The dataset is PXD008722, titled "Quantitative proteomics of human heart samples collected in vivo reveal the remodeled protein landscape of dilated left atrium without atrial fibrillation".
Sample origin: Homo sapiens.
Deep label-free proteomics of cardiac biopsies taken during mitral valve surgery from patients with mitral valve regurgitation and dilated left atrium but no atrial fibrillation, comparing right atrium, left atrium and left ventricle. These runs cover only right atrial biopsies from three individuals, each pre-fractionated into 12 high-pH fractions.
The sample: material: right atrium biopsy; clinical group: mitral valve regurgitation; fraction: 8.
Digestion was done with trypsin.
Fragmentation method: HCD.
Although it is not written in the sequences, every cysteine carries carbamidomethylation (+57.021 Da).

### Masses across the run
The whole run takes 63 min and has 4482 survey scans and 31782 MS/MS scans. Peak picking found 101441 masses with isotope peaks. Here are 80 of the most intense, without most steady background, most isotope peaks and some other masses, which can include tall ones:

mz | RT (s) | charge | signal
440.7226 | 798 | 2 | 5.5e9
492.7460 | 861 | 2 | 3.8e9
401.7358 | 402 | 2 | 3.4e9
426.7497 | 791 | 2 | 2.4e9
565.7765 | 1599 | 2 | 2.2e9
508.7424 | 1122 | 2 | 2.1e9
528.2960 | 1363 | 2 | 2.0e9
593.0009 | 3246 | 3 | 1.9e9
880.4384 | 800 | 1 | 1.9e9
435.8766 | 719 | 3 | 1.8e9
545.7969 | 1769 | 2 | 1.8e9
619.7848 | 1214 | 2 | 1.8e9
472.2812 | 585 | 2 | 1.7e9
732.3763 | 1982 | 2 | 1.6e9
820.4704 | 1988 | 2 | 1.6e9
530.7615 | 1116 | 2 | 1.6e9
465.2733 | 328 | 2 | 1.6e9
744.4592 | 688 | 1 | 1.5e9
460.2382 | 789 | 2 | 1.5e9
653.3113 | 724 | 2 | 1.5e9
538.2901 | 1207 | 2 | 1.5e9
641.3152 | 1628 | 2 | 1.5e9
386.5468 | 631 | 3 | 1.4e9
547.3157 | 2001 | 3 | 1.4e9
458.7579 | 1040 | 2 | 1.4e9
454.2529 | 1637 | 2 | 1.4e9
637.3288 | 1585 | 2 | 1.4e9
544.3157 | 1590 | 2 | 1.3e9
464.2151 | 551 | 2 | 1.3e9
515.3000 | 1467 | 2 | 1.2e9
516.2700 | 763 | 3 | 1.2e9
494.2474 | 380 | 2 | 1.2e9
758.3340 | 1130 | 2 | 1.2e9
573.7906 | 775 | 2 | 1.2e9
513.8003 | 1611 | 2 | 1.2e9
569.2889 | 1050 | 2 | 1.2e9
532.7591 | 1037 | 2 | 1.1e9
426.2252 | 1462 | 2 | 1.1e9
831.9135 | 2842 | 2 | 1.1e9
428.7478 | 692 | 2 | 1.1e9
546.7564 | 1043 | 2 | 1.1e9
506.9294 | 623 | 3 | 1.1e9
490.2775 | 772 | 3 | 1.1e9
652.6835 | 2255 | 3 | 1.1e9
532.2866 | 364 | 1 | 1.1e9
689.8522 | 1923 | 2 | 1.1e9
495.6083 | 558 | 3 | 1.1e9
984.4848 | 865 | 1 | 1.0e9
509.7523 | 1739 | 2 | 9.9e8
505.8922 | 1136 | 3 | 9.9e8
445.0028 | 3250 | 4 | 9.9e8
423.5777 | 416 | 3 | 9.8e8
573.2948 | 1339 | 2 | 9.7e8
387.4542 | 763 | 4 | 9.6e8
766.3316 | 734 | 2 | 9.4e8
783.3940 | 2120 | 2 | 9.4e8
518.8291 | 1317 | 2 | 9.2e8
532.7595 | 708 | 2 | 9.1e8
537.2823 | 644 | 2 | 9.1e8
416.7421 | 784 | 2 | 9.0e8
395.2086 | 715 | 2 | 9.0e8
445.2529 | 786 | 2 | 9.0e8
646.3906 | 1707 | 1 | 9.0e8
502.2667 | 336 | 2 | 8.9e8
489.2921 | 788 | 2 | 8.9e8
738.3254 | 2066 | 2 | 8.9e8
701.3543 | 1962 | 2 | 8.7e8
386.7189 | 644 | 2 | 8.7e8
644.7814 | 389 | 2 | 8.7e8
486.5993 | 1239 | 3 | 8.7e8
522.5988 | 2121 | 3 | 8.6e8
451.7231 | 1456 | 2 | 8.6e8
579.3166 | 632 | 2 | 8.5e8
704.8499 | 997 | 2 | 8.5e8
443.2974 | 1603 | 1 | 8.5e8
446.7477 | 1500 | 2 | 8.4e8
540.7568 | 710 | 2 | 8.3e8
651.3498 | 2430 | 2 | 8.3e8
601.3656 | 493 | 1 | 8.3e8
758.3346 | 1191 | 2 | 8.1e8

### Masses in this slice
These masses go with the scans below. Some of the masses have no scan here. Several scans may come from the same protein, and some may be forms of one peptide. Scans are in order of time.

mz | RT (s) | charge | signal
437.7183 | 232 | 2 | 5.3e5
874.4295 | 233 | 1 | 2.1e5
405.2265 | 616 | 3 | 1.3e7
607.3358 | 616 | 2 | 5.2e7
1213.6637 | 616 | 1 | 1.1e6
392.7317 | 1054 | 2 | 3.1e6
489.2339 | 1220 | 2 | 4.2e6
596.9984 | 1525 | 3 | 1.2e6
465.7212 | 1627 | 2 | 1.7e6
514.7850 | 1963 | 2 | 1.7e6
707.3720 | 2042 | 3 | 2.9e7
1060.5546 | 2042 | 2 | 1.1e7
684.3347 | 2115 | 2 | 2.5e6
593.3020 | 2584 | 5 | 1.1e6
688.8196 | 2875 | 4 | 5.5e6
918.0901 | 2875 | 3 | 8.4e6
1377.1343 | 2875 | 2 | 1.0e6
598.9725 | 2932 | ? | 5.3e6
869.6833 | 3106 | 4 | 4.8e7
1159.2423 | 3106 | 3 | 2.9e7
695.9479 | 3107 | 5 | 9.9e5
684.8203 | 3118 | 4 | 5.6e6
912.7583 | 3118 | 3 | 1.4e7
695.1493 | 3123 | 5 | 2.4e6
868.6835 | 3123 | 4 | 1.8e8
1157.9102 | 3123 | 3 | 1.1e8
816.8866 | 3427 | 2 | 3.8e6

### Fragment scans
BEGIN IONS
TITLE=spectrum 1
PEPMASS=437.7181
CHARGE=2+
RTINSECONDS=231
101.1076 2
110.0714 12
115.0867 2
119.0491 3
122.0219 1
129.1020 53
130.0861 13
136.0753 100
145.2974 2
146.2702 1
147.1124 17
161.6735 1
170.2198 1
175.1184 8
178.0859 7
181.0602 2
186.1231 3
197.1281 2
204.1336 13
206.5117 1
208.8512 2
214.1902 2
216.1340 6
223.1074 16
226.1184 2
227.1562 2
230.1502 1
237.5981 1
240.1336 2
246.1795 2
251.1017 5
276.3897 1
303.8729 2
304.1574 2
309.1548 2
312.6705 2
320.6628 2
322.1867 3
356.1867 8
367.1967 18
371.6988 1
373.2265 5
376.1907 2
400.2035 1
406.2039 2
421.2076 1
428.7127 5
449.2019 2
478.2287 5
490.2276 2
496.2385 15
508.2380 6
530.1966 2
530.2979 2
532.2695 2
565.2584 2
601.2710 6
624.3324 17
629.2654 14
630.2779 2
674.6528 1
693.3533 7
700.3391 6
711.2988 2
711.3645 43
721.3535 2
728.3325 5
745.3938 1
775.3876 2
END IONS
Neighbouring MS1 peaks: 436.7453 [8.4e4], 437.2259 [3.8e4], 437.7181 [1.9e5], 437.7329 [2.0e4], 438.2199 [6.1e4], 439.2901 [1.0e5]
Peak annotations: imm K (101.1076), y1-H2O (129.1020), y1-NH3 (130.0861), imm Y (136.0753), y1 (147.1124), y2-H2O (186.1231), y2 (204.1336), SK internal (216.1340), a2 (223.1074), b2 (251.1017), y5-NH3^2 (304.1574), y5^2 (312.6705), y6^2 (356.1867), y3 (367.1967), KEY internal (421.2076), precursor-H2O^2 (428.7127), y4-H2O (478.2287), b4-H2O (490.2276), y4 (496.2385), b4 (508.2380), y5 (624.3324), y6-H2O (693.3533), b6-NH3 (711.2988), y6 (711.3645)
Interpretation: YSKEYGK, probability 0.99

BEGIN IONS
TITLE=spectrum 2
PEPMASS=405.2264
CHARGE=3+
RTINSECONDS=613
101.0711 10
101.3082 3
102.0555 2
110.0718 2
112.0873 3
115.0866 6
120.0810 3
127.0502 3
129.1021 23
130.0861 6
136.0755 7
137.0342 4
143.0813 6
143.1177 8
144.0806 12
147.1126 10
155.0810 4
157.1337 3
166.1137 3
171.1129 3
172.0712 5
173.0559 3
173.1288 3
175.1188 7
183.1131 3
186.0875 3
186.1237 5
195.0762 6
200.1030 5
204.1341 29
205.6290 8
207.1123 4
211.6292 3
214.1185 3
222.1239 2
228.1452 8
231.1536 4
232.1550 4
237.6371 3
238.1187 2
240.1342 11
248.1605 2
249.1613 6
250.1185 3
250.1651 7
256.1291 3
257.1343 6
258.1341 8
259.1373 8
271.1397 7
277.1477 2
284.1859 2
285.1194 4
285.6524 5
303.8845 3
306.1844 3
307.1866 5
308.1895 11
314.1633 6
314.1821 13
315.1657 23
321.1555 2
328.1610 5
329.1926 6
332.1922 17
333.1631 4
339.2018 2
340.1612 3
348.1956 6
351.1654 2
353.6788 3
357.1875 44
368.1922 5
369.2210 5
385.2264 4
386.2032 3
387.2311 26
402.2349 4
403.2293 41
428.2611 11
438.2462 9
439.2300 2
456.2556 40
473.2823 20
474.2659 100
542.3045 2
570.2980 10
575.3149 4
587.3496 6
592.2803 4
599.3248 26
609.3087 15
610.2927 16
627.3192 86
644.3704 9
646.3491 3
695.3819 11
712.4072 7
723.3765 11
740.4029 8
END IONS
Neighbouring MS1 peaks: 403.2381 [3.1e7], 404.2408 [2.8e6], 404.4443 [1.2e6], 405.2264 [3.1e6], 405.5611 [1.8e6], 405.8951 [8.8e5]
Peak annotations: imm Q (101.0711), imm E (102.0555), imm R-NH3 (112.0873), AA-CO internal (115.0866), y1-H2O (129.1021), y1-NH3 (130.0861), AA internal (143.0813), GL-CO internal (143.1177), y1 (147.1126), GL internal (171.1129), NG internal (172.0712), QG internal (186.0875), y2-H2O (186.1237), AQ internal (200.1030), y2 (204.1341), VN internal (214.1185), b2 (228.1452), y5^2 (237.6371), VNG internal (271.1397), b5^2 (285.6524), b6^2 (314.1633), y3-H2O (314.1821), y3-NH3 (315.1657), AAQG internal (328.1610), a3 (329.1926), y3 (332.1922), b3-NH3 (340.1612), b3 (357.1875), y4-NH3 (386.2032), y4 (403.2293), a4 (428.2611), b4-H2O (438.2462), b4-NH3 (439.2300), b4 (456.2556), y5 (474.2659), a5 (542.3045), b5 (570.2980), y6 (587.3496), a6 (599.3248), b6-H2O (609.3087), b6-NH3 (610.2927), b6 (627.3192), y7 (644.3704), a7 (712.4072), b7-NH3 (723.3765), b7 (740.4029)
Interpretation: RAEVNGLAAQGK, probability 0.99

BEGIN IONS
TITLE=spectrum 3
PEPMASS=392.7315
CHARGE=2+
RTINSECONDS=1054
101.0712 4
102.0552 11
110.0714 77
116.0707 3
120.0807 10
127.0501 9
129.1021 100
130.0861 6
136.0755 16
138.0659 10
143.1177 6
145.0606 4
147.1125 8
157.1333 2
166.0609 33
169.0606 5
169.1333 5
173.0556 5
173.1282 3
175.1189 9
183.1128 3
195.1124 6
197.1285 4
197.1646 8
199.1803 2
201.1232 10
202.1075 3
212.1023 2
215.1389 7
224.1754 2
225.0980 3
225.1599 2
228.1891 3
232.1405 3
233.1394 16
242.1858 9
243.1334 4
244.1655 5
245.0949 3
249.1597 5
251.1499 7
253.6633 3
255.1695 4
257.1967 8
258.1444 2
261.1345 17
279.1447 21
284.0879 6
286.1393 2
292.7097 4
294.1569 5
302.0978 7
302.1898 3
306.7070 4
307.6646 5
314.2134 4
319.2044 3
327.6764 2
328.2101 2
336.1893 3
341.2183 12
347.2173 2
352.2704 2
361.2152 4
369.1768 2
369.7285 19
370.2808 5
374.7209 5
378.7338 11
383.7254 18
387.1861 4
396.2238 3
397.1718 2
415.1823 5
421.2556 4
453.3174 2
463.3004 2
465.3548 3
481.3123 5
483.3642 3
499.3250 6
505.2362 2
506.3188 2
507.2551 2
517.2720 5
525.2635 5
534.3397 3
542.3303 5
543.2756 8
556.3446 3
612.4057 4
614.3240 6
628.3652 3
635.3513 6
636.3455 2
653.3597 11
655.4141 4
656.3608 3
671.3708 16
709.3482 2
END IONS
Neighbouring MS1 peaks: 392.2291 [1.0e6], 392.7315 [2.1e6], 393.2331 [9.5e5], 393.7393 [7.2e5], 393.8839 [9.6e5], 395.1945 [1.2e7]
Peak annotations: y1-H2O (129.1021), y1-NH3 (130.0861), y1 (147.1125), b2-H2O (224.1754), b2-NH3 (225.1599), b2 (242.1858), y2 (244.1655), y3 (341.2183), precursor-H2O^2 (383.7254), y5-H2O (525.2635), y5 (543.2756), y6 (656.3608)
Interpretation: KLSDPPK, probability 0.85; else other, probability 0.15

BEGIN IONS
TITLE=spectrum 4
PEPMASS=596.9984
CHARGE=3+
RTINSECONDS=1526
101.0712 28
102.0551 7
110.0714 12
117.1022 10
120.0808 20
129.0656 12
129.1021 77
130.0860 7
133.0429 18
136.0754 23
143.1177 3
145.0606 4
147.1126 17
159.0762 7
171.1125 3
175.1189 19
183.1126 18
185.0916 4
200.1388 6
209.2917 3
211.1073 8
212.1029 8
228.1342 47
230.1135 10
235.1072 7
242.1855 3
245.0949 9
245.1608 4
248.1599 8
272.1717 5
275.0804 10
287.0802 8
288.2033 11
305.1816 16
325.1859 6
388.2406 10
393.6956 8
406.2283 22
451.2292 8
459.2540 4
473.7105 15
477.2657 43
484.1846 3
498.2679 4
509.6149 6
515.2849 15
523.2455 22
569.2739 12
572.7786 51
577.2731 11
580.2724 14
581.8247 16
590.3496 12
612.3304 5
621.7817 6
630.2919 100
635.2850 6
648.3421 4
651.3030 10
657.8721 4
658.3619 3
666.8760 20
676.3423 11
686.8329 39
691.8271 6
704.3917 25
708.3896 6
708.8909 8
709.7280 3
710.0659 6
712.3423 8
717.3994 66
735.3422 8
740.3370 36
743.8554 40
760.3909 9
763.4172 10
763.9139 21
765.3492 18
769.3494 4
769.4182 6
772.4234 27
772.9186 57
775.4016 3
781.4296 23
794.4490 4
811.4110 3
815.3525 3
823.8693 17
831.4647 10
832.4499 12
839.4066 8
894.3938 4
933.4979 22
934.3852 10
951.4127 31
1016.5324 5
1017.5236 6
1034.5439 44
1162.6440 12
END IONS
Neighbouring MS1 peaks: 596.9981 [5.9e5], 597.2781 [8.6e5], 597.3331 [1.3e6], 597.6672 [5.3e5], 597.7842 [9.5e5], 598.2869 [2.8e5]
Peak annotations: a2 (101.0712), b2 (129.0656), y1-H2O (129.1021), y1-NH3 (130.0860), y1 (147.1126), a3 (200.1388), ATG-H2O internal (212.1029), b3 (228.1342), ATG internal (230.1135), y2 (248.1599), y3 (305.1816), y4 (406.2283), y5-H2O (459.2540), y5 (477.2657), y11^2 (581.8247), y6 (590.3496), y13-H2O^2 (657.8721), y13-NH3^2 (658.3619), y13^2 (666.8760), y7 (704.3917), y14-H2O^2 (708.3896), y14-NH3^2 (708.8909), y14^2 (717.3994), y15-H2O^2 (772.4234), y15-NH3^2 (772.9186), y15^2 (781.4296), y8 (832.4499), y9 (933.4979), y10-H2O (1016.5324), y10-NH3 (1017.5236), y10 (1034.5439), y11 (1162.6440)
Interpretation: GAVQTGLKTTQNIATGTK, probability 0.99
Probably co-isolated: RM(+15.99)VSSYVGENAEFER, charge 3, m/z 597.28; its peaks: y1 (175.1189), y3 (451.2292), b5 (577.2731), y4 (580.2724), b6 (740.3370), y6 (765.3492), b7 (839.4066), y7 (894.3938), y8 (951.4127)

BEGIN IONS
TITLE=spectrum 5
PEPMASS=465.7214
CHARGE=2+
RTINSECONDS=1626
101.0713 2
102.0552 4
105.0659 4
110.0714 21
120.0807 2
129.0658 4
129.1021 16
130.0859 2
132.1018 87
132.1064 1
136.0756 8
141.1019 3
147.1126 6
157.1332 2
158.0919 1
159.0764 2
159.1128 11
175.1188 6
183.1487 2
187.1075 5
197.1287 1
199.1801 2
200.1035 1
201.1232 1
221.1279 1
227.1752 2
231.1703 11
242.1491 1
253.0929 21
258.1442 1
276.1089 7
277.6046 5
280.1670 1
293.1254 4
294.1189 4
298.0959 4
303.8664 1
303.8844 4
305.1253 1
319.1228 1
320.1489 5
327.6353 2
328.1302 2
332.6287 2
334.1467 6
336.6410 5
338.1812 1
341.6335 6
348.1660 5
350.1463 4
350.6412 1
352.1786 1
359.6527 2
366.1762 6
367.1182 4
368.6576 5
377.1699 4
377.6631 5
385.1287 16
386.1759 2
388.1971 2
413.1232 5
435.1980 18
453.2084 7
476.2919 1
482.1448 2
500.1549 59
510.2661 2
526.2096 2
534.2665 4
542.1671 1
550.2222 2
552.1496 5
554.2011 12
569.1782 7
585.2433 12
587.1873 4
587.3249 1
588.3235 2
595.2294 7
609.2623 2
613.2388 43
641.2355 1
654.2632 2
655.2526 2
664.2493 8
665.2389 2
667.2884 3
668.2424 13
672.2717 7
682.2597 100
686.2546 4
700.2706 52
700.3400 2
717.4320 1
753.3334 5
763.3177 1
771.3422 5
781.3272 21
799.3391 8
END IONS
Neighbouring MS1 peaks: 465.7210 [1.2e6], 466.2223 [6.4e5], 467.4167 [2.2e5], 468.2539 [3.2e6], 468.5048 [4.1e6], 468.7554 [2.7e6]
Peak annotations: imm H (110.0714), y1 (132.1018), SV-CO internal (159.1128), SV internal (187.1075), LS internal (201.1232), y2 (231.1703), HD internal (253.0929), CH internal (298.0959), b6-H2O^2 (341.6335), b6^2 (350.6412), HDL internal (366.1762), b3-H2O (367.1182), b3 (385.1287), CHD internal (413.1232), HDLS internal (453.2084), b4-H2O (482.1448), b4 (500.1549), CHDL internal (526.2096), a5 (585.2433), b5-H2O (595.2294), b5 (613.2388), a6 (672.2717), b6-H2O (682.2597), b6 (700.2706), a7 (771.3422), b7-H2O (781.3272), b7 (799.3391)
Interpretation: SCHDLSVL, probability 0.98

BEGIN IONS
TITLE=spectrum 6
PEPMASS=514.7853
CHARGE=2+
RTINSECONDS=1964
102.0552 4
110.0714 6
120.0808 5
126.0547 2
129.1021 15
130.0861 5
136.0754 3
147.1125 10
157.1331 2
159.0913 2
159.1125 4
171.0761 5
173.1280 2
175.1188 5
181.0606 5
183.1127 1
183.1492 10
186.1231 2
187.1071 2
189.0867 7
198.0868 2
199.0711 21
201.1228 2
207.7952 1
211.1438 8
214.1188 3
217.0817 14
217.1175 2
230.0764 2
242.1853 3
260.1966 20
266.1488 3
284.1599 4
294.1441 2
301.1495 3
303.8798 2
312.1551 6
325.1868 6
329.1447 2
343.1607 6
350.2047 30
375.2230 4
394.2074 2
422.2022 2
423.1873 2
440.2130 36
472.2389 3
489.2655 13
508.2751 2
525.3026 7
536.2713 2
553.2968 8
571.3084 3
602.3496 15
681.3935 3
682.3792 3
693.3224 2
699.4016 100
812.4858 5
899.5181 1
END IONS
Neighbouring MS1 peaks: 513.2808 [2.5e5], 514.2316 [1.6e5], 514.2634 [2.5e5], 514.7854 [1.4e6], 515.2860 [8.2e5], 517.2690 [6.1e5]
Peak annotations: a1 (102.0552), y1-H2O (129.1021), y1-NH3 (130.0861), y1 (147.1125), SI-CO internal (173.1280), SI-H2O internal (183.1127), IP-CO internal (183.1492), a2 (189.0867), b2-H2O (199.0711), SI internal (201.1228), IP internal (211.1438), b2 (217.0817), ND internal (230.0764), y2-H2O (242.1853), y2 (260.1966), b3-H2O (312.1551), PLN internal (325.1868), LND internal (343.1607), y6^2 (350.2047), y3 (375.2230), PLND internal (440.2130), y4-NH3 (472.2389), y4 (489.2655), PLNDL internal (553.2968), y5 (602.3496), y6-H2O (681.3935), y6-NH3 (682.3792), y6 (699.4016), y7 (812.4858), y8 (899.5181)
Interpretation: ESIPLNDLK, probability 0.99

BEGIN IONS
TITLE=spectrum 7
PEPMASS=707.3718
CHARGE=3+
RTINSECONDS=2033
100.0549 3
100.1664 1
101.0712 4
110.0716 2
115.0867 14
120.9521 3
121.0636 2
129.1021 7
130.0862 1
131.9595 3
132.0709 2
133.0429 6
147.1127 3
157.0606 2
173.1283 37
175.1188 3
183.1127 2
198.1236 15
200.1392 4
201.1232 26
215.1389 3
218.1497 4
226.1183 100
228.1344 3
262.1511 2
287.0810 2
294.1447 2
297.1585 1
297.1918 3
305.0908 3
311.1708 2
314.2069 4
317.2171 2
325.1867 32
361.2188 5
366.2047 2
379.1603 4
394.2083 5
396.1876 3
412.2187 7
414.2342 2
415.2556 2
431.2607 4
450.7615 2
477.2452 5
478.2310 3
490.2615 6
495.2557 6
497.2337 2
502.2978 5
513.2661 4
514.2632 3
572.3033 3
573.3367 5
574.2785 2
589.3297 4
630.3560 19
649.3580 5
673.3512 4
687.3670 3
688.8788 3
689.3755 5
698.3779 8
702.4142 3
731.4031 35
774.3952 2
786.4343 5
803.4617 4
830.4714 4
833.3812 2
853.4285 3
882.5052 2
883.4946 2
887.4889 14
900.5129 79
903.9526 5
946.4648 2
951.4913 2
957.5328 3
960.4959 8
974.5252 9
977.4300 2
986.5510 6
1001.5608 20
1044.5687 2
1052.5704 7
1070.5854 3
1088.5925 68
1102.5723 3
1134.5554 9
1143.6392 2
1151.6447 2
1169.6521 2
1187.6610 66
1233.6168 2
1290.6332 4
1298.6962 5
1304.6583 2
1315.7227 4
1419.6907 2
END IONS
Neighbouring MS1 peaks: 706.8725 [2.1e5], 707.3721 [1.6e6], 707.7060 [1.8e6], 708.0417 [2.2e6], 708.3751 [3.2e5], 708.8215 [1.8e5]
Peak annotations: y1-H2O (129.1021), y1-NH3 (130.0862), imm C(cam) (133.0429), y1 (147.1127), a2 (173.1283), b2-H2O (183.1127), y2-H2O (200.1392), b2 (201.1232), y2 (218.1497), CSG-H2O internal (287.0810), CSG internal (305.0908), b3 (314.2069), y3 (317.2171), y8^2 (366.2047), y4-NH3 (414.2342), b4 (415.2556), y4 (431.2607), y5 (502.2978), y6 (573.3367), y7 (630.3560), y8 (731.4031), b16^2 (774.3952), y9 (830.4714), y18^2 (853.4285), b9 (887.4889), y19^2 (903.9526), y20-H2O^2 (951.4913), y20^2 (960.4959), y11 (974.5252), b10 (986.5510), y12 (1134.5554), b12 (1233.6168), b13 (1290.6332), y14 (1304.6583), y15 (1419.6907)
Interpretation: TVLTGTKDAVCSGVTGAANVAK, probability 0.99

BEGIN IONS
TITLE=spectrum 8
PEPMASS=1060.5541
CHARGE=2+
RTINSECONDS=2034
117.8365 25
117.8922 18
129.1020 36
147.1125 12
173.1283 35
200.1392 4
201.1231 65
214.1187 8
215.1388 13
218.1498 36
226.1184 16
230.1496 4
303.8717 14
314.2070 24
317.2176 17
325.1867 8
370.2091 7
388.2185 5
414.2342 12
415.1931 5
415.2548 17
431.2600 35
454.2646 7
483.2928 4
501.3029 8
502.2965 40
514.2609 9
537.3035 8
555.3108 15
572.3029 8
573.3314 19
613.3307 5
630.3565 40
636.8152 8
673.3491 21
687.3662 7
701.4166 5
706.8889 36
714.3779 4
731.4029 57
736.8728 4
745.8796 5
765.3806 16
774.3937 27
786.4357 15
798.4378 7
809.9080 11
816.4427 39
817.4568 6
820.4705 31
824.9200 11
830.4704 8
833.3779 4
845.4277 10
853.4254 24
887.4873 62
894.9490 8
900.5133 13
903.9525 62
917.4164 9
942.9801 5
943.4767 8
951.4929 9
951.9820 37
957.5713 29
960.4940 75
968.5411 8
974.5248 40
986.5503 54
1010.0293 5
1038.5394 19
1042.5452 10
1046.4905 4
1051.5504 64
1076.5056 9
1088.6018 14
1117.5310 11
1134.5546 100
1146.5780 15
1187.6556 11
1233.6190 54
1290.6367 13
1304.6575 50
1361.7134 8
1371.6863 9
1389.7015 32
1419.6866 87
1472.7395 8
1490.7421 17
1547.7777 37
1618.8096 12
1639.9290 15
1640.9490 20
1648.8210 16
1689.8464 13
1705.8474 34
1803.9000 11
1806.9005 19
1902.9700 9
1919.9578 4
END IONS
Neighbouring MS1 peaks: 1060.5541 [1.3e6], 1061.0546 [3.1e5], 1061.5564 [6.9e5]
Same neutral mass as scan 7, in a different charge state and at about the same time. Recurring here: that scan's y9, y11, y12, y14, y15, y18^2, y19^2 and y20^2.
Peak annotations: y1-H2O (129.1020), y1 (147.1125), a2 (173.1283), y2-H2O (200.1392), b2 (201.1231), NV internal (214.1187), LT internal (215.1388), y2 (218.1498), TK internal (230.1496), b3 (314.2070), y3 (317.2176), TGTK internal (388.2185), y4-NH3 (414.2342), b4 (415.2548), y4 (431.2600), b5-H2O (454.2646), y5 (502.2965), b6-H2O (555.3108), y7-NH3 (613.3307), y7 (630.3565), b13-H2O^2 (636.8152), b7 (701.4166), y8-NH3 (714.3779), y8 (731.4029), b15-H2O^2 (736.8728), b15^2 (745.8796), b16-H2O^2 (765.3806), b16^2 (774.3937), b8-H2O (798.4378), b17^2 (809.9080), b8 (816.4427), y17^2 (824.9200), y9 (830.4704), b18^2 (845.4277), y18^2 (853.4254), b9 (887.4873), y19-H2O^2 (894.9490), y19^2 (903.9525), b20-H2O^2 (942.9801), b20-NH3^2 (943.4767), y20-H2O^2 (951.4929), b20^2 (951.9820), y20^2 (960.4940), b10-H2O (968.5411), y11 (974.5248), b10 (986.5503), y21^2 (1010.0293), precursor-H2O^2 (1051.5504), y12-NH3 (1117.5310), y12 (1134.5546), b11 (1146.5780), b12 (1233.6190), b13 (1290.6367), y14 (1304.6575), a14 (1361.7134), b14-H2O (1371.6863), b14 (1389.7015), y15 (1419.6866), b15-H2O (1472.7395), b15 (1490.7421), b16 (1547.7777), b17 (1618.8096), y17 (1648.8210), b18 (1689.8464), y18 (1705.8474), b19 (1803.9000), y19 (1806.9005), b20 (1902.9700)
Interpretation: TVLTGTKDAVCSGVTGAANVAK, probability 0.99

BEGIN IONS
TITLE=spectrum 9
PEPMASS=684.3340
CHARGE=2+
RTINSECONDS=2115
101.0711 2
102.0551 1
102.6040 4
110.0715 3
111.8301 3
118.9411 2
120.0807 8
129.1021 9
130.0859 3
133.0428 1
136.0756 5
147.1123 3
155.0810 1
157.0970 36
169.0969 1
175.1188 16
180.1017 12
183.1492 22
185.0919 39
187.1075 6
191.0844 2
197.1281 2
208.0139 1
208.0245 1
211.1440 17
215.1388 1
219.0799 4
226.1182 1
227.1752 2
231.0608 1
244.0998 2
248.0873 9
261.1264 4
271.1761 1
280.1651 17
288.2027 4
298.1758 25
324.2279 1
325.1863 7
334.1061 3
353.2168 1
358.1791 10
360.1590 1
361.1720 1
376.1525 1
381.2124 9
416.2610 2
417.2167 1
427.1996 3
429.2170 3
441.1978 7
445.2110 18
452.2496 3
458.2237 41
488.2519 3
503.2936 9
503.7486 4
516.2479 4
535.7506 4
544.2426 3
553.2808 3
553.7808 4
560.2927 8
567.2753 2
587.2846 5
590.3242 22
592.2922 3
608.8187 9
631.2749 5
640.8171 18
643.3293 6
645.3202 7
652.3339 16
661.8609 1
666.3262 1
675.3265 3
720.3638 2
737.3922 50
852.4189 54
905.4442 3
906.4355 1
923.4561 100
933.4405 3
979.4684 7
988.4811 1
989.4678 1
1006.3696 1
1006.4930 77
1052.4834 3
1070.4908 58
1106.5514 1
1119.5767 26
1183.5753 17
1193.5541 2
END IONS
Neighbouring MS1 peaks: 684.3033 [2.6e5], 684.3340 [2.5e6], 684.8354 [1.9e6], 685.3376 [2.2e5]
Peak annotations: imm Q (101.0711), imm F (120.0807), a2 (157.0970), y1 (175.1188), PI-CO internal (183.1492), b2 (185.0919), M(+15.99)A-CO internal (191.0844), PI internal (211.1440), M(+15.99)A internal (219.0799), IM(+15.99) internal (261.1264), y2-NH3 (271.1761), b3-H2O (280.1651), y2 (288.2027), b3 (298.1758), M(+15.99)AD internal (334.1061), PIM(+15.99) internal (358.1791), b4-CH4SO (381.2124), y3 (416.2610), a4 (417.2167), b4-H2O (427.1996), PIM(+15.99)A internal (429.2170), b4 (445.2110), b5-CH4SO (452.2496), a5 (488.2519), y4 (503.2936), y9-CH4SO^2 (503.7486), b5 (516.2479), y9^2 (535.7506), PIM(+15.99)AD internal (544.2426), y10-CH4SO^2 (560.2927), b6-CH4SO (567.2753), y5 (590.3242), y10^2 (592.2922), y11-CH4SO^2 (608.8187), b6 (631.2749), y11^2 (640.8171), precursor-CH4SO^2 (652.3339), precursor-H2O^2 (675.3265), y6-NH3 (720.3638), y6 (737.3922), y7 (852.4189), y8-H2O (905.4442), y8-NH3 (906.4355), y8 (923.4561), y9-CH4SO (1006.4930), y9-H2O (1052.4834), y9 (1070.4908), y10-CH4SO (1119.5767), y10 (1183.5753), b11 (1193.5541)
Interpretation: SPIM(+15.99)ADFSSQIR, probability 0.99

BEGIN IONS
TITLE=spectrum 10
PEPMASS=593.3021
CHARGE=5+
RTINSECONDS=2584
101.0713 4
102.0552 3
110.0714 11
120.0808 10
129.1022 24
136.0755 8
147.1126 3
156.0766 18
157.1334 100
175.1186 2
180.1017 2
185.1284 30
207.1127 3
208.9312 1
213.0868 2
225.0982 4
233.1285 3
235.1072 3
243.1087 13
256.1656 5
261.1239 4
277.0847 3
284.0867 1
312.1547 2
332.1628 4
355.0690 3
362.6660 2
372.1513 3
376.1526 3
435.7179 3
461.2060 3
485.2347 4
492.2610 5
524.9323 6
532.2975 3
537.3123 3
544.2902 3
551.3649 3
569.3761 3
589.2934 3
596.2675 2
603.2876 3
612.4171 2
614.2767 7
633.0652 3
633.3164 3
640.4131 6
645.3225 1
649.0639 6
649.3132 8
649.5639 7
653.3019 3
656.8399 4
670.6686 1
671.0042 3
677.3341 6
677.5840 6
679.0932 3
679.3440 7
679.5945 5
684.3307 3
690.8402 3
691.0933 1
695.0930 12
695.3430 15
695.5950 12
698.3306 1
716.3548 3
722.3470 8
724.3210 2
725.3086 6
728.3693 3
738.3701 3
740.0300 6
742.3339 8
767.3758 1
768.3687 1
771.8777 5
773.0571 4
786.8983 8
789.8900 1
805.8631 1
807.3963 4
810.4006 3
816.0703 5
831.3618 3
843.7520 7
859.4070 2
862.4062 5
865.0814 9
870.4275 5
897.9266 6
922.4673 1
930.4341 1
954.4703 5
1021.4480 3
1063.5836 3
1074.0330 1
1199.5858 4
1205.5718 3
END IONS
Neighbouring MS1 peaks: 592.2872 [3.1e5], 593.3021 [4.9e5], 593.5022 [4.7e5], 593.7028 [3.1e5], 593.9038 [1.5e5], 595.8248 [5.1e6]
Peak annotations: imm Q (101.0713), imm E (102.0552), imm H (110.0714), imm Y (136.0755), y1 (156.0766), a2 (157.1334), b2 (185.1284), y2-H2O (225.0982), y2 (243.1087), b3 (256.1656), IM(+15.99) internal (261.1239), M(+15.99)E internal (277.0847), AIM(+15.99) internal (332.1628), y6-H2O^2 (362.6660), y3 (372.1513), M(+15.99)EV internal (376.1526), y7^2 (435.7179), AIM(+15.99)E internal (461.2060), y4 (485.2347), y8^2 (492.2610), y13^3 (524.9323), y5-H2O (596.2675), y5 (614.2767), b6 (645.3225), y11^2 (656.8399), y17^3 (670.6686), y17^3 isotope (671.0042), b13^2 (695.3430), y18^3 (716.3548), y6-H2O (724.3210), y6-NH3 (725.3086), y12^2 (738.3701), y19^3 (740.0300), y6 (742.3339), y20^3 (773.0571), y13^2 (786.8983), y21^3 (816.0703), y22^3 (865.0814), y7 (870.4275), y18^2 (1074.0330), y10 (1199.5858)
Interpretation: AIAIM(+15.99)EVAHGKDHPYISEIKQEIESH via the M+1 peak, probability 0.99

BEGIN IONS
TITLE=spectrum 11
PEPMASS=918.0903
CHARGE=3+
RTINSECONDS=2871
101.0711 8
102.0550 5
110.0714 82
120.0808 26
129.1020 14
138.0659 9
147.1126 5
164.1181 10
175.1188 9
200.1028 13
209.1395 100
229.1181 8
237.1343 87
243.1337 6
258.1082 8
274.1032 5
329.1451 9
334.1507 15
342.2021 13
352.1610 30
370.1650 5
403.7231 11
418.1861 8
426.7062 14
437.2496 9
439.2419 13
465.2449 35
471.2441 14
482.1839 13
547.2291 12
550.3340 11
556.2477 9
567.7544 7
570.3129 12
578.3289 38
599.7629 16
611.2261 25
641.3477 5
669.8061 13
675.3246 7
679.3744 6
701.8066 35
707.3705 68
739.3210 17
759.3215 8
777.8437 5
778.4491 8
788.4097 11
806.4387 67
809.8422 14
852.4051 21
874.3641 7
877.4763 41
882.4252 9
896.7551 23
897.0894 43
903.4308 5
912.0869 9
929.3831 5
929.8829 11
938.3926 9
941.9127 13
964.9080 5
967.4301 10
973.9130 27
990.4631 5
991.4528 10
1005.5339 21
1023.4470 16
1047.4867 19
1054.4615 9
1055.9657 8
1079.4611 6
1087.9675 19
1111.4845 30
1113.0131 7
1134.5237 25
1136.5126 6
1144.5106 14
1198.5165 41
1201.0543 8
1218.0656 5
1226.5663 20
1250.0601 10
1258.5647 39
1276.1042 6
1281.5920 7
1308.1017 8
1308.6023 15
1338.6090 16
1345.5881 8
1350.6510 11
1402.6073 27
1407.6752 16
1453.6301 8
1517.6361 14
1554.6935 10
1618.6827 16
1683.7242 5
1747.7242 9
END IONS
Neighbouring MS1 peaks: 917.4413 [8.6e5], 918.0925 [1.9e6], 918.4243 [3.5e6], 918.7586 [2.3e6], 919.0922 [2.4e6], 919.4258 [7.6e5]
Peak annotations: imm Q (101.0711), imm E (102.0550), imm H (110.0714), imm F (120.0808), y1 (175.1188), AQ internal (200.1028), a2 (209.1395), DL internal (229.1181), b2 (237.1343), LE internal (243.1337), QE internal (258.1082), TDG internal (274.1032), AQE internal (329.1451), b3-H2O (334.1507), DLL internal (342.2021), b3 (352.1610), y5^2 (370.1650), b7^2 (403.7231), y3-CH4SO (418.1861), y6^2 (426.7062), a4 (437.2496), b8^2 (439.2419), b4 (465.2449), DLLE internal (471.2441), y3 (482.1839), y4-CH4SO (547.2291), a5 (550.3340), y9^2 (556.2477), b5 (578.3289), y10^2 (599.7629), y4 (611.2261), y12-CH4SO^2 (669.8061), y5-CH4SO (675.3246), a6 (679.3744), y12^2 (701.8066), b6 (707.3705), y5 (739.3210), y13^2 (759.3215), y14-CH4SO^2 (777.8437), a7 (778.4491), y6-CH4SO (788.4097), b7 (806.4387), y14^2 (809.8422), y6 (852.4051), y15^2 (874.3641), b8 (877.4763), precursor-CH4SO^3 (896.7551), precursor-CH4SO^3 isotope (897.0894), y7-CH4SO (903.4308), precursor-H2O^3 (912.0869), y16-H2O^2 (929.3831), y16-NH3^2 (929.8829), y16^2 (938.3926), y17-CH4SO^2 (941.9127), y17-H2O^2 (964.9080), y7 (967.4301), y17^2 (973.9130), y8-CH4SO (990.4631), y18-CH4SO^2 (991.4528), b9 (1005.5339), y18^2 (1023.4470), y9-CH4SO (1047.4867), y8 (1054.4615), y19-CH4SO^2 (1055.9657), y19-NH3^2 (1079.4611), y19^2 (1087.9675), y9 (1111.4845), y10-CH4SO (1134.5237), y20^2 (1144.5106), y10 (1198.5165), y21^2 (1201.0543), y22-CH4SO^2 (1226.5663), y22-NH3^2 (1250.0601), y22^2 (1258.5647), y23-CH4SO^2 (1276.1042), y11-CH4SO (1281.5920), y23^2 (1308.1017), y23^2 isotope (1308.6023), y12-CH4SO (1338.6090), y11 (1345.5881), b12 (1350.6510), y12 (1402.6073), b13 (1407.6752), y13-CH4SO (1453.6301), y13 (1517.6361), y14 (1618.6827), y15-CH4SO (1683.7242), y15 (1747.7242)
Interpretation: HVDLLEVAQETDGFSGSDLKEM(+15.99)CR, probability 0.99

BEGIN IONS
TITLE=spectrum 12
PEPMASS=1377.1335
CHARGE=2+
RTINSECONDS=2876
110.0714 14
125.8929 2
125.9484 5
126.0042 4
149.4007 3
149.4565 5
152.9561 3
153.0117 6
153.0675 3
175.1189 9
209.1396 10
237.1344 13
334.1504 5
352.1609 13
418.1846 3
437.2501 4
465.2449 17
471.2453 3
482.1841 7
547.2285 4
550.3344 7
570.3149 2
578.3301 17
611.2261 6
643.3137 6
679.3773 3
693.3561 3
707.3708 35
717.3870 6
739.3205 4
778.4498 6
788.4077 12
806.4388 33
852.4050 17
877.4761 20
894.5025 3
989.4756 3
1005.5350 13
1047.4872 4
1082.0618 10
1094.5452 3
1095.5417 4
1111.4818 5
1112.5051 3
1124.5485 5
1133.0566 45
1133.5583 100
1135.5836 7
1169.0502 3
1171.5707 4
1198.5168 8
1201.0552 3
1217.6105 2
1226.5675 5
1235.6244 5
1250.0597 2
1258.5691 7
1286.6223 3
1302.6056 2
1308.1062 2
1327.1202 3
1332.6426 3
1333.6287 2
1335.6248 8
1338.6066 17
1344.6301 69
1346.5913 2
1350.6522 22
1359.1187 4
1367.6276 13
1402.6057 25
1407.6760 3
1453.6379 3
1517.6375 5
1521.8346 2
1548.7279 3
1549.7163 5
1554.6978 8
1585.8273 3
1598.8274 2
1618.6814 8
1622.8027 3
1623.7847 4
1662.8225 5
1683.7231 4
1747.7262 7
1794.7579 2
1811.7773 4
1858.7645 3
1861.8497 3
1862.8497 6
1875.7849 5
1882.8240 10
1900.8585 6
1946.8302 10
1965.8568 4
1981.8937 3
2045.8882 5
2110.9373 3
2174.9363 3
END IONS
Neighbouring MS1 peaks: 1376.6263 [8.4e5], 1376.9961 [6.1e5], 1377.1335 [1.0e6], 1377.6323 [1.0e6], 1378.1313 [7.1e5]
Peak annotations: imm H (110.0714), y1 (175.1189), a2 (209.1396), b2 (237.1344), b3-H2O (334.1504), b3 (352.1609), y3-CH4SO (418.1846), a4 (437.2501), b4 (465.2449), DLLE internal (471.2453), y3 (482.1841), y4-CH4SO (547.2285), a5 (550.3344), b5 (578.3301), y4 (611.2261), a6 (679.3773), b6 (707.3708), y5 (739.3205), a7 (778.4498), y6-CH4SO (788.4077), b7 (806.4388), y6 (852.4050), b8 (877.4761), b9 (1005.5350), y9-CH4SO (1047.4872), y9 (1111.4818), y21-CH4SO^2 (1169.0502), y10 (1198.5168), y21^2 (1201.0552), b11-H2O (1217.6105), y22-CH4SO^2 (1226.5675), b11 (1235.6244), y22-NH3^2 (1250.0597), y22^2 (1258.5691), y23^2 (1308.1062), b12-H2O (1332.6426), b12-NH3 (1333.6287), y12-CH4SO (1338.6066), precursor-CH4SO^2 (1344.6301), b12 (1350.6522), precursor-H2O^2 (1367.6276), y12 (1402.6057), b13 (1407.6760), y13-CH4SO (1453.6379), y13 (1517.6375), y14 (1618.6814), y15-CH4SO (1683.7231), y15 (1747.7262), y16-CH4SO (1811.7773), y16-NH3 (1858.7645), y16 (1875.7849), y17-CH4SO (1882.8240), b18 (1900.8585), y17 (1946.8302), y18-CH4SO (1981.8937), y18 (2045.8882), y19-CH4SO (2110.9373), y19 (2174.9363)
Interpretation: HVDLLEVAQETDGFSGSDLKEM(+15.99)CR via the M+1 peak, probability 0.99

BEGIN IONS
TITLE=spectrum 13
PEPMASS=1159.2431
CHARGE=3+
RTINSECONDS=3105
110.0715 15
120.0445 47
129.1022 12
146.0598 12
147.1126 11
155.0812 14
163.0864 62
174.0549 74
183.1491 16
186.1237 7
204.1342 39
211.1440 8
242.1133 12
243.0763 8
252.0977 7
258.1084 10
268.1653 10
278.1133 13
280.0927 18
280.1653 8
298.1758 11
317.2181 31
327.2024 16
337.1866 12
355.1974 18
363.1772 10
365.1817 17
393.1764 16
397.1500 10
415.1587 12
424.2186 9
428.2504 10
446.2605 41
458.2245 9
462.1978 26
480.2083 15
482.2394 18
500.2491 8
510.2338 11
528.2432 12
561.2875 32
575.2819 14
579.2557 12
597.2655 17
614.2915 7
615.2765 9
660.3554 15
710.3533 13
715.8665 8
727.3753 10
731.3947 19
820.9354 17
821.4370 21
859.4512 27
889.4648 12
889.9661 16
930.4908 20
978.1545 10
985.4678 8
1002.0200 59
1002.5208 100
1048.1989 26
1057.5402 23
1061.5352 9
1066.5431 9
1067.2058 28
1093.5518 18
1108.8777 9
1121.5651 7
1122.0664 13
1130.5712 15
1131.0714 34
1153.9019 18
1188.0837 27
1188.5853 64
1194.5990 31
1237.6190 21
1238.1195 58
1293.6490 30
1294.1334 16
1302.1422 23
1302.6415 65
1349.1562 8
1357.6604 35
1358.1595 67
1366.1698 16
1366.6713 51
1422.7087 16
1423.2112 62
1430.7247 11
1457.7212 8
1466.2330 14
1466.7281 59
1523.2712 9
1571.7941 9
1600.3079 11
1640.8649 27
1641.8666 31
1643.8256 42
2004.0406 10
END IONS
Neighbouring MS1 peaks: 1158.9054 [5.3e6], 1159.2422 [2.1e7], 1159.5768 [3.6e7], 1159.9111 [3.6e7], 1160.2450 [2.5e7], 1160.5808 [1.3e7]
Peak annotations: imm H (110.0715), y1-H2O (129.1022), y1 (147.1126), a1 (163.0864), y2-H2O (186.1237), y2 (204.1342), SGP internal (242.1133), GPL internal (268.1653), b2 (278.1133), PLS-H2O internal (280.1653), PLS internal (298.1758), y3 (317.2181), SGPL internal (355.1974), PQH internal (363.1772), TYAG internal (393.1764), y4-H2O (428.2504), y4 (446.2605), SLQE internal (458.2245), y5 (561.2875), b6-H2O (614.2915), y6 (660.3554), y14^2 (715.8665), b7-H2O (727.3753), y7 (731.3947), y16^2 (820.9354), y16^2 isotope (821.4370), y9 (859.4512), y17^2 (889.4648), y17^2 isotope (889.9661), y10 (930.4908), b9-NH3 (985.4678), y19^2 (1002.0200), y19^2 isotope (1002.5208), y20-NH3^2 (1057.5402), y11 (1093.5518), y21-H2O^2 (1121.5651), y21-NH3^2 (1122.0664), y21^2 (1130.5712), y21^2 isotope (1131.0714), y22^2 (1188.0837), y22^2 isotope (1188.5853), y12 (1194.5990), y23^2 (1237.6190), y23^2 isotope (1238.1195), y24^2 (1302.1422), y24^2 isotope (1302.6415), y25-NH3^2 (1357.6604), y25-NH3^2 isotope (1358.1595), y25^2 (1366.1698), y26^2 (1422.7087), y14 (1430.7247), y27-NH3^2 (1457.7212), y27^2 (1466.2330), y16 (1640.8649), y16 isotope (1641.8666)
Interpretation: W(+3.99)SGPLSLQEVDEQPQHPLHVTYAGAAVDELGK, probability 0.90

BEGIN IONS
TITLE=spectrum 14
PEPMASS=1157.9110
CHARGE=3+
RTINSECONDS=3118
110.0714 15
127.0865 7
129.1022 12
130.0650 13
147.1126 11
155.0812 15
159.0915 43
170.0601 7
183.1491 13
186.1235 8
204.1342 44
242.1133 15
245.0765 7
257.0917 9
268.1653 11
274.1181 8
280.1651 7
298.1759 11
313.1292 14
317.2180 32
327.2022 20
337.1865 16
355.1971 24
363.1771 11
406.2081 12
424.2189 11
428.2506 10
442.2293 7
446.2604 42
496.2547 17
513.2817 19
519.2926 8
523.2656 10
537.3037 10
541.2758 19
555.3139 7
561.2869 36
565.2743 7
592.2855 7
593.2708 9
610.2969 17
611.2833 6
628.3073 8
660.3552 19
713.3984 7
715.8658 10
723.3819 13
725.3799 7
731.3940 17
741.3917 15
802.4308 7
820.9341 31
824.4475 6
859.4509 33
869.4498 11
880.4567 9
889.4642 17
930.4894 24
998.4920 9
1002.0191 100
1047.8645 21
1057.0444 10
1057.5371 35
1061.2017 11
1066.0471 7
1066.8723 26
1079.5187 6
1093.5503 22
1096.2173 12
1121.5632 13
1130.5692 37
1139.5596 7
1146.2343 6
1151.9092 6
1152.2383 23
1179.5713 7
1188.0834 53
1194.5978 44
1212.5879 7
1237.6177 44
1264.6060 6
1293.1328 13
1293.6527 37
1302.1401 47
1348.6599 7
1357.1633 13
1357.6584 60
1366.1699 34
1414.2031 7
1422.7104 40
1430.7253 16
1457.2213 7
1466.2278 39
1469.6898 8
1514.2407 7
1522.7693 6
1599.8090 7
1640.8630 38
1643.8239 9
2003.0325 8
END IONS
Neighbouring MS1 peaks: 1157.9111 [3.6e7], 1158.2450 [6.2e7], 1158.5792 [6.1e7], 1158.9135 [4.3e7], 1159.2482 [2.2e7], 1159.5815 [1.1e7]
Against scan 13, this peptide measures about 4.00 Da lighter. Shared peaks include that scan's y19^2, y21^2, y22^2, y23^2, y24^2, y25^2, y26^2 and y27^2. Shifted by that mass: that scan's b2 to 274.1181.
Peak annotations: imm H (110.0714), GP-CO internal (127.0865), y1-H2O (129.1022), y1 (147.1126), GP internal (155.0812), imm W (159.0915), y2-H2O (186.1235), y2 (204.1342), SGP internal (242.1133), DE internal (245.0765), GPL internal (268.1653), b2 (274.1181), PLS-H2O internal (280.1651), PLS internal (298.1759), b3-H2O (313.1292), y3 (317.2180), SGPL internal (355.1971), PQH internal (363.1771), y4-H2O (428.2506), y4 (446.2604), a5 (513.2817), b5-H2O (523.2656), b5 (541.2758), y5 (561.2869), b6-H2O (610.2969), b6 (628.3073), y6 (660.3552), a7 (713.3984), y14^2 (715.8658), b7-H2O (723.3819), y7 (731.3940), b7 (741.3917), y8 (802.4308), y16^2 (820.9341), y9 (859.4509), b8 (869.4498), y17-H2O^2 (880.4567), y17^2 (889.4642), y10 (930.4894), b9 (998.4920), y19^2 (1002.0191), y29^3 (1047.8645), y20-H2O^2 (1057.0444), y20-NH3^2 (1057.5371), y20^2 (1066.0471), y30^3 (1066.8723), y11 (1093.5503), y21-H2O^2 (1121.5632), y21^2 (1130.5692), b20^2 (1139.5596), precursor-H2O^3 (1151.9092), precursor-NH3^3 (1152.2383), y22-NH3^2 (1179.5713), y22^2 (1188.0834), y12 (1194.5978), b11 (1212.5879), y23^2 (1237.6177), y24-H2O^2 (1293.1328), y24^2 (1302.1401), y25-H2O^2 (1357.1633), y25-NH3^2 (1357.6584), y25^2 (1366.1699), y26-NH3^2 (1414.2031), y26^2 (1422.7104), y14 (1430.7253), y27-H2O^2 (1457.2213), y27^2 (1466.2278), b13 (1469.6898), y28^2 (1522.7693), y30^2 (1599.8090), y16 (1640.8630), y19 (2003.0325)
Interpretation: WSGPLSLQEVDEQPQHPLHVTYAGAAVDELGK, probability 0.99

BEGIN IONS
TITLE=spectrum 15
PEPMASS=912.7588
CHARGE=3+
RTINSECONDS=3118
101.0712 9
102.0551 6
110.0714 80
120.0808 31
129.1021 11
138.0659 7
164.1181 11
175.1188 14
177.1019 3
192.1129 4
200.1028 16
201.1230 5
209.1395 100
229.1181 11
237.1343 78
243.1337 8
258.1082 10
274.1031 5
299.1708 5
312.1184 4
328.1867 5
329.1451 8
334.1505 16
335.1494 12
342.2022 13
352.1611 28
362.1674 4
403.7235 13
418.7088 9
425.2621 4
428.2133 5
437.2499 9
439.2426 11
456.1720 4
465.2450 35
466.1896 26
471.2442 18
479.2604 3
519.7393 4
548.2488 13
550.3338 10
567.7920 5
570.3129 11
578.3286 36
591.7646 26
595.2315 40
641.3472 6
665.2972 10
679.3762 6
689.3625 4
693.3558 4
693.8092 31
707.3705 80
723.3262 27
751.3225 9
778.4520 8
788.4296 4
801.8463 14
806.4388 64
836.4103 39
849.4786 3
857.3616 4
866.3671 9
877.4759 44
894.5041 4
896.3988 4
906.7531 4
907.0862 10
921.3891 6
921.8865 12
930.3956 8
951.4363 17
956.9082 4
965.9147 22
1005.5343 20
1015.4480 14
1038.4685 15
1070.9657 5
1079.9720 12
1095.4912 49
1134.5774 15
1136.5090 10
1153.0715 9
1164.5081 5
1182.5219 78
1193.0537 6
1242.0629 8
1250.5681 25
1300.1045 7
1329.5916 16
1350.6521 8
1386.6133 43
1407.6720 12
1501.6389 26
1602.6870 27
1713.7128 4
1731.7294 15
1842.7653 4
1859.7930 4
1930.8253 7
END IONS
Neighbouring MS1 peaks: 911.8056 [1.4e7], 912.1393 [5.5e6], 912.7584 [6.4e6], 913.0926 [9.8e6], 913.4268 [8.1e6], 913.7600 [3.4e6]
Relative to scan 11, the neutral mass is about 15.99 Da lighter. The peaks in common include scan 11's b7, b7^2, b8, b8^2, b9, b12, b13 and y1. Shifted by that mass, divided by the ion's charge: scan 11's y3 to 466.1896, y4 to 595.2315, y5 to 723.3262, y5^2 to 362.1674, y6 to 836.4103.
Peak annotations: imm Q (101.0712), imm E (102.0551), imm H (110.0714), imm F (120.0808), y1 (175.1188), AQ internal (200.1028), DL-CO internal (201.1230), a2 (209.1395), DL internal (229.1181), b2 (237.1343), LE internal (243.1337), QE internal (258.1082), TDG internal (274.1031), VAQ internal (299.1708), VDL internal (328.1867), AQE internal (329.1451), b3-H2O (334.1505), y2 (335.1494), DLL internal (342.2022), b3 (352.1611), y5^2 (362.1674), b7^2 (403.7235), y6^2 (418.7088), EVAQ internal (428.2133), a4 (437.2499), b8^2 (439.2426), b4 (465.2450), y3 (466.1896), DLLE internal (471.2442), y8^2 (519.7393), y9^2 (548.2488), a5 (550.3338), b10^2 (567.7920), b5 (578.3286), y10^2 (591.7646), y4 (595.2315), y11^2 (665.2972), a6 (679.3762), b6-H2O (689.3625), y12^2 (693.8092), b6 (707.3705), y5 (723.3262), y13^2 (751.3225), b7-H2O (788.4296), y14^2 (801.8463), b7 (806.4388), y6 (836.4103), a8 (849.4786), y15-H2O^2 (857.3616), y15^2 (866.3671), b8 (877.4759), precursor-H2O^3 (906.7531), precursor-NH3^3 (907.0862), y16-H2O^2 (921.3891), y16-NH3^2 (921.8865), y16^2 (930.3956), y7 (951.4363), y17-H2O^2 (956.9082), y17^2 (965.9147), b9 (1005.5343), y18^2 (1015.4480), y8 (1038.4685), y19-H2O^2 (1070.9657), y19^2 (1079.9720), y9 (1095.4912), b10 (1134.5774), y20^2 (1136.5090), y10-H2O (1164.5081), y10 (1182.5219), y21^2 (1193.0537), y22-NH3^2 (1242.0629), y22^2 (1250.5681), y23^2 (1300.1045), y11 (1329.5916), b12 (1350.6521), y12 (1386.6133), b13 (1407.6720), y13 (1501.6389), y14 (1602.6870), y15-H2O (1713.7128), y15 (1731.7294), y16-NH3 (1842.7653), y16 (1859.7930), y17 (1930.8253)
Interpretation: HVDLLEVAQETDGFSGSDLKEMCR, probability 0.99

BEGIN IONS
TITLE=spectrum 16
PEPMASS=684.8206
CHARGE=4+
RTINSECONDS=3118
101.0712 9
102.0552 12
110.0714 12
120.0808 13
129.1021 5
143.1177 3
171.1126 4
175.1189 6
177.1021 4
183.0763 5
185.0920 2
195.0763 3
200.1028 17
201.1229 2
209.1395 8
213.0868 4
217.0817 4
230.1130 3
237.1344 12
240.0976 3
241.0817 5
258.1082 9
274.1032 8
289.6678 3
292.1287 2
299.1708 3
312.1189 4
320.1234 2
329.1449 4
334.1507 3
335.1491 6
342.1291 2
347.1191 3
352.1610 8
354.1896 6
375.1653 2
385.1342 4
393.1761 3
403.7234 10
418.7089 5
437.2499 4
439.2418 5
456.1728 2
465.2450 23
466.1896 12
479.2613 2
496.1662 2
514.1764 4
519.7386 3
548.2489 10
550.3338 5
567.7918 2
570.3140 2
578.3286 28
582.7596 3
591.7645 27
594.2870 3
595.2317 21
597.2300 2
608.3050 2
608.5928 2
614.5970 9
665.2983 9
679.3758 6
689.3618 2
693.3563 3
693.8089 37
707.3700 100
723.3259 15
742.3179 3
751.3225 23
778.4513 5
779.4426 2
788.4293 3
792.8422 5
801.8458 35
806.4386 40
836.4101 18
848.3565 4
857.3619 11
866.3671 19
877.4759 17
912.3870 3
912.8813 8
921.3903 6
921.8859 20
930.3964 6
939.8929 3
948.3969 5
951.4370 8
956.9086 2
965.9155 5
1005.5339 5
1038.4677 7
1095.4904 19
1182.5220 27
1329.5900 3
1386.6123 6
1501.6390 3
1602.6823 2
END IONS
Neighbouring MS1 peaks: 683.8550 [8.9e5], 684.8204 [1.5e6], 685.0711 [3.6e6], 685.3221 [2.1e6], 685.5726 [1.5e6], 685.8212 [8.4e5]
The same neutral mass as scan 15, at another charge and at about the same time. The peaks in common include scan 15's y12^2, y13, y13^2, y14, y14^2, y15^2, y16^2 and y17^2.
Peak annotations: imm Q (101.0712), imm E (102.0552), imm H (110.0714), imm F (120.0808), VA-CO internal (143.1177), VA internal (171.1126), y1 (175.1189), AQ internal (200.1028), a2 (209.1395), TD internal (217.0817), QE-CO internal (230.1130), b2 (237.1344), QE-H2O internal (240.0976), QE internal (258.1082), TDG internal (274.1032), b5^2 (289.6678), GFS internal (292.1287), VAQ internal (299.1708), DGF internal (320.1234), AQE internal (329.1449), b3-H2O (334.1507), y2 (335.1491), SGSD internal (347.1191), b3 (352.1610), b6^2 (354.1896), b7^2 (403.7234), y6^2 (418.7089), a4 (437.2499), b8^2 (439.2418), b4 (465.2450), y3 (466.1896), y8^2 (519.7386), y9^2 (548.2489), a5 (550.3338), b10^2 (567.7918), b5 (578.3286), y10-H2O^2 (582.7596), y10^2 (591.7645), y4 (595.2317), y11^2 (665.2983), a6 (679.3758), b6-H2O (689.3618), y12^2 (693.8089), b6 (707.3700), y5 (723.3259), y13-H2O^2 (742.3179), y13^2 (751.3225), b7-H2O (788.4293), y14-H2O^2 (792.8422), y14^2 (801.8458), b7 (806.4386), y6 (836.4101), y15-H2O^2 (857.3619), y15^2 (866.3671), b8 (877.4759), y16-H2O^2 (921.3903), y16-NH3^2 (921.8859), y16^2 (930.3964), y7 (951.4370), y17-H2O^2 (956.9086), y17^2 (965.9155), b9 (1005.5339), y8 (1038.4677), y9 (1095.4904), y10 (1182.5220), y11 (1329.5900), y12 (1386.6123), y13 (1501.6390), y14 (1602.6823)
Interpretation: HVDLLEVAQETDGFSGSDLKEMCR, probability 0.99

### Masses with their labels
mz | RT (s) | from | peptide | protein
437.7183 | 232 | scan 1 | YSKEYGK | IST1
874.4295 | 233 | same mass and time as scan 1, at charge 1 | YSKEYGK | IST1
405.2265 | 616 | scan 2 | RAEVNGLAAQGK | ALDOC
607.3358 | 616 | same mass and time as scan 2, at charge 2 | RAEVNGLAAQGK | ALDOC
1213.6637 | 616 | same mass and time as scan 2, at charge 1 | RAEVNGLAAQGK | ALDOC
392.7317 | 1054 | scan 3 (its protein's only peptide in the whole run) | KLSDPPK | SMYD2 (rests on one peptide)
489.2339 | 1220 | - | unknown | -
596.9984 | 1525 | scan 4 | GAVQTGLKTTQNIATGTK | PLIN4
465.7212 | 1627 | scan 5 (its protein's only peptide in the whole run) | SCHDLSVL | REM2 (or a close relative) (rests on one peptide)
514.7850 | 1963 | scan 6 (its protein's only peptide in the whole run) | ESIPLNDLK | TBCK (rests on one peptide)
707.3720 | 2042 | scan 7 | TVLTGTKDAVCSGVTGAANVAK | PLIN4
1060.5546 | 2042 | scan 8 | TVLTGTKDAVCSGVTGAANVAK | PLIN4
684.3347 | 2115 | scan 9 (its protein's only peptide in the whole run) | SPIM(+15.99)ADFSSQIR | CAND2 (rests on one peptide)
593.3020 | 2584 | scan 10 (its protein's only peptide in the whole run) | AIAIM(+15.99)EVAHGKDHPYISEIKQEIESH via the M+1 peak | SMYD2 (rests on one peptide)
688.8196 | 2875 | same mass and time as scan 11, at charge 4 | HVDLLEVAQETDGFSGSDLKEM(+15.99)CR | ATAD1
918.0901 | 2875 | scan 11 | HVDLLEVAQETDGFSGSDLKEM(+15.99)CR | ATAD1
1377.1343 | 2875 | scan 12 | HVDLLEVAQETDGFSGSDLKEM(+15.99)CR via the M+1 peak | ATAD1
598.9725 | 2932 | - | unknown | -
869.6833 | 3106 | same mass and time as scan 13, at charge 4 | W(+3.99)SGPLSLQEVDEQPQHPLHVTYAGAAVDELGK | PEBP1
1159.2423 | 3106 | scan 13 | W(+3.99)SGPLSLQEVDEQPQHPLHVTYAGAAVDELGK | PEBP1
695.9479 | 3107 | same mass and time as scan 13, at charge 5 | W(+3.99)SGPLSLQEVDEQPQHPLHVTYAGAAVDELGK | PEBP1
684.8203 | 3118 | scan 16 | HVDLLEVAQETDGFSGSDLKEMCR | ATAD1
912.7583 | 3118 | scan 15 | HVDLLEVAQETDGFSGSDLKEMCR | ATAD1
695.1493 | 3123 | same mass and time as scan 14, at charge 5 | WSGPLSLQEVDEQPQHPLHVTYAGAAVDELGK | PEBP1
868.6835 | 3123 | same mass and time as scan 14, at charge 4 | WSGPLSLQEVDEQPQHPLHVTYAGAAVDELGK | PEBP1
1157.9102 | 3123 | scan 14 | WSGPLSLQEVDEQPQHPLHVTYAGAAVDELGK | PEBP1
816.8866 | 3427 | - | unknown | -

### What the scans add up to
- Scans 3 and 10: 2 peptides of N-lysine methyltransferase SMYD2 (SMYD2, Q9NRG4). These scans cover residues 281-287 and 408-433 of its 433 residues.
- Scans 4, 7 and 8: 2 peptides of Perilipin-4 (PLIN4, Q96Q06). These scans cover residues 647-664 and 790-811 of its 1371 residues.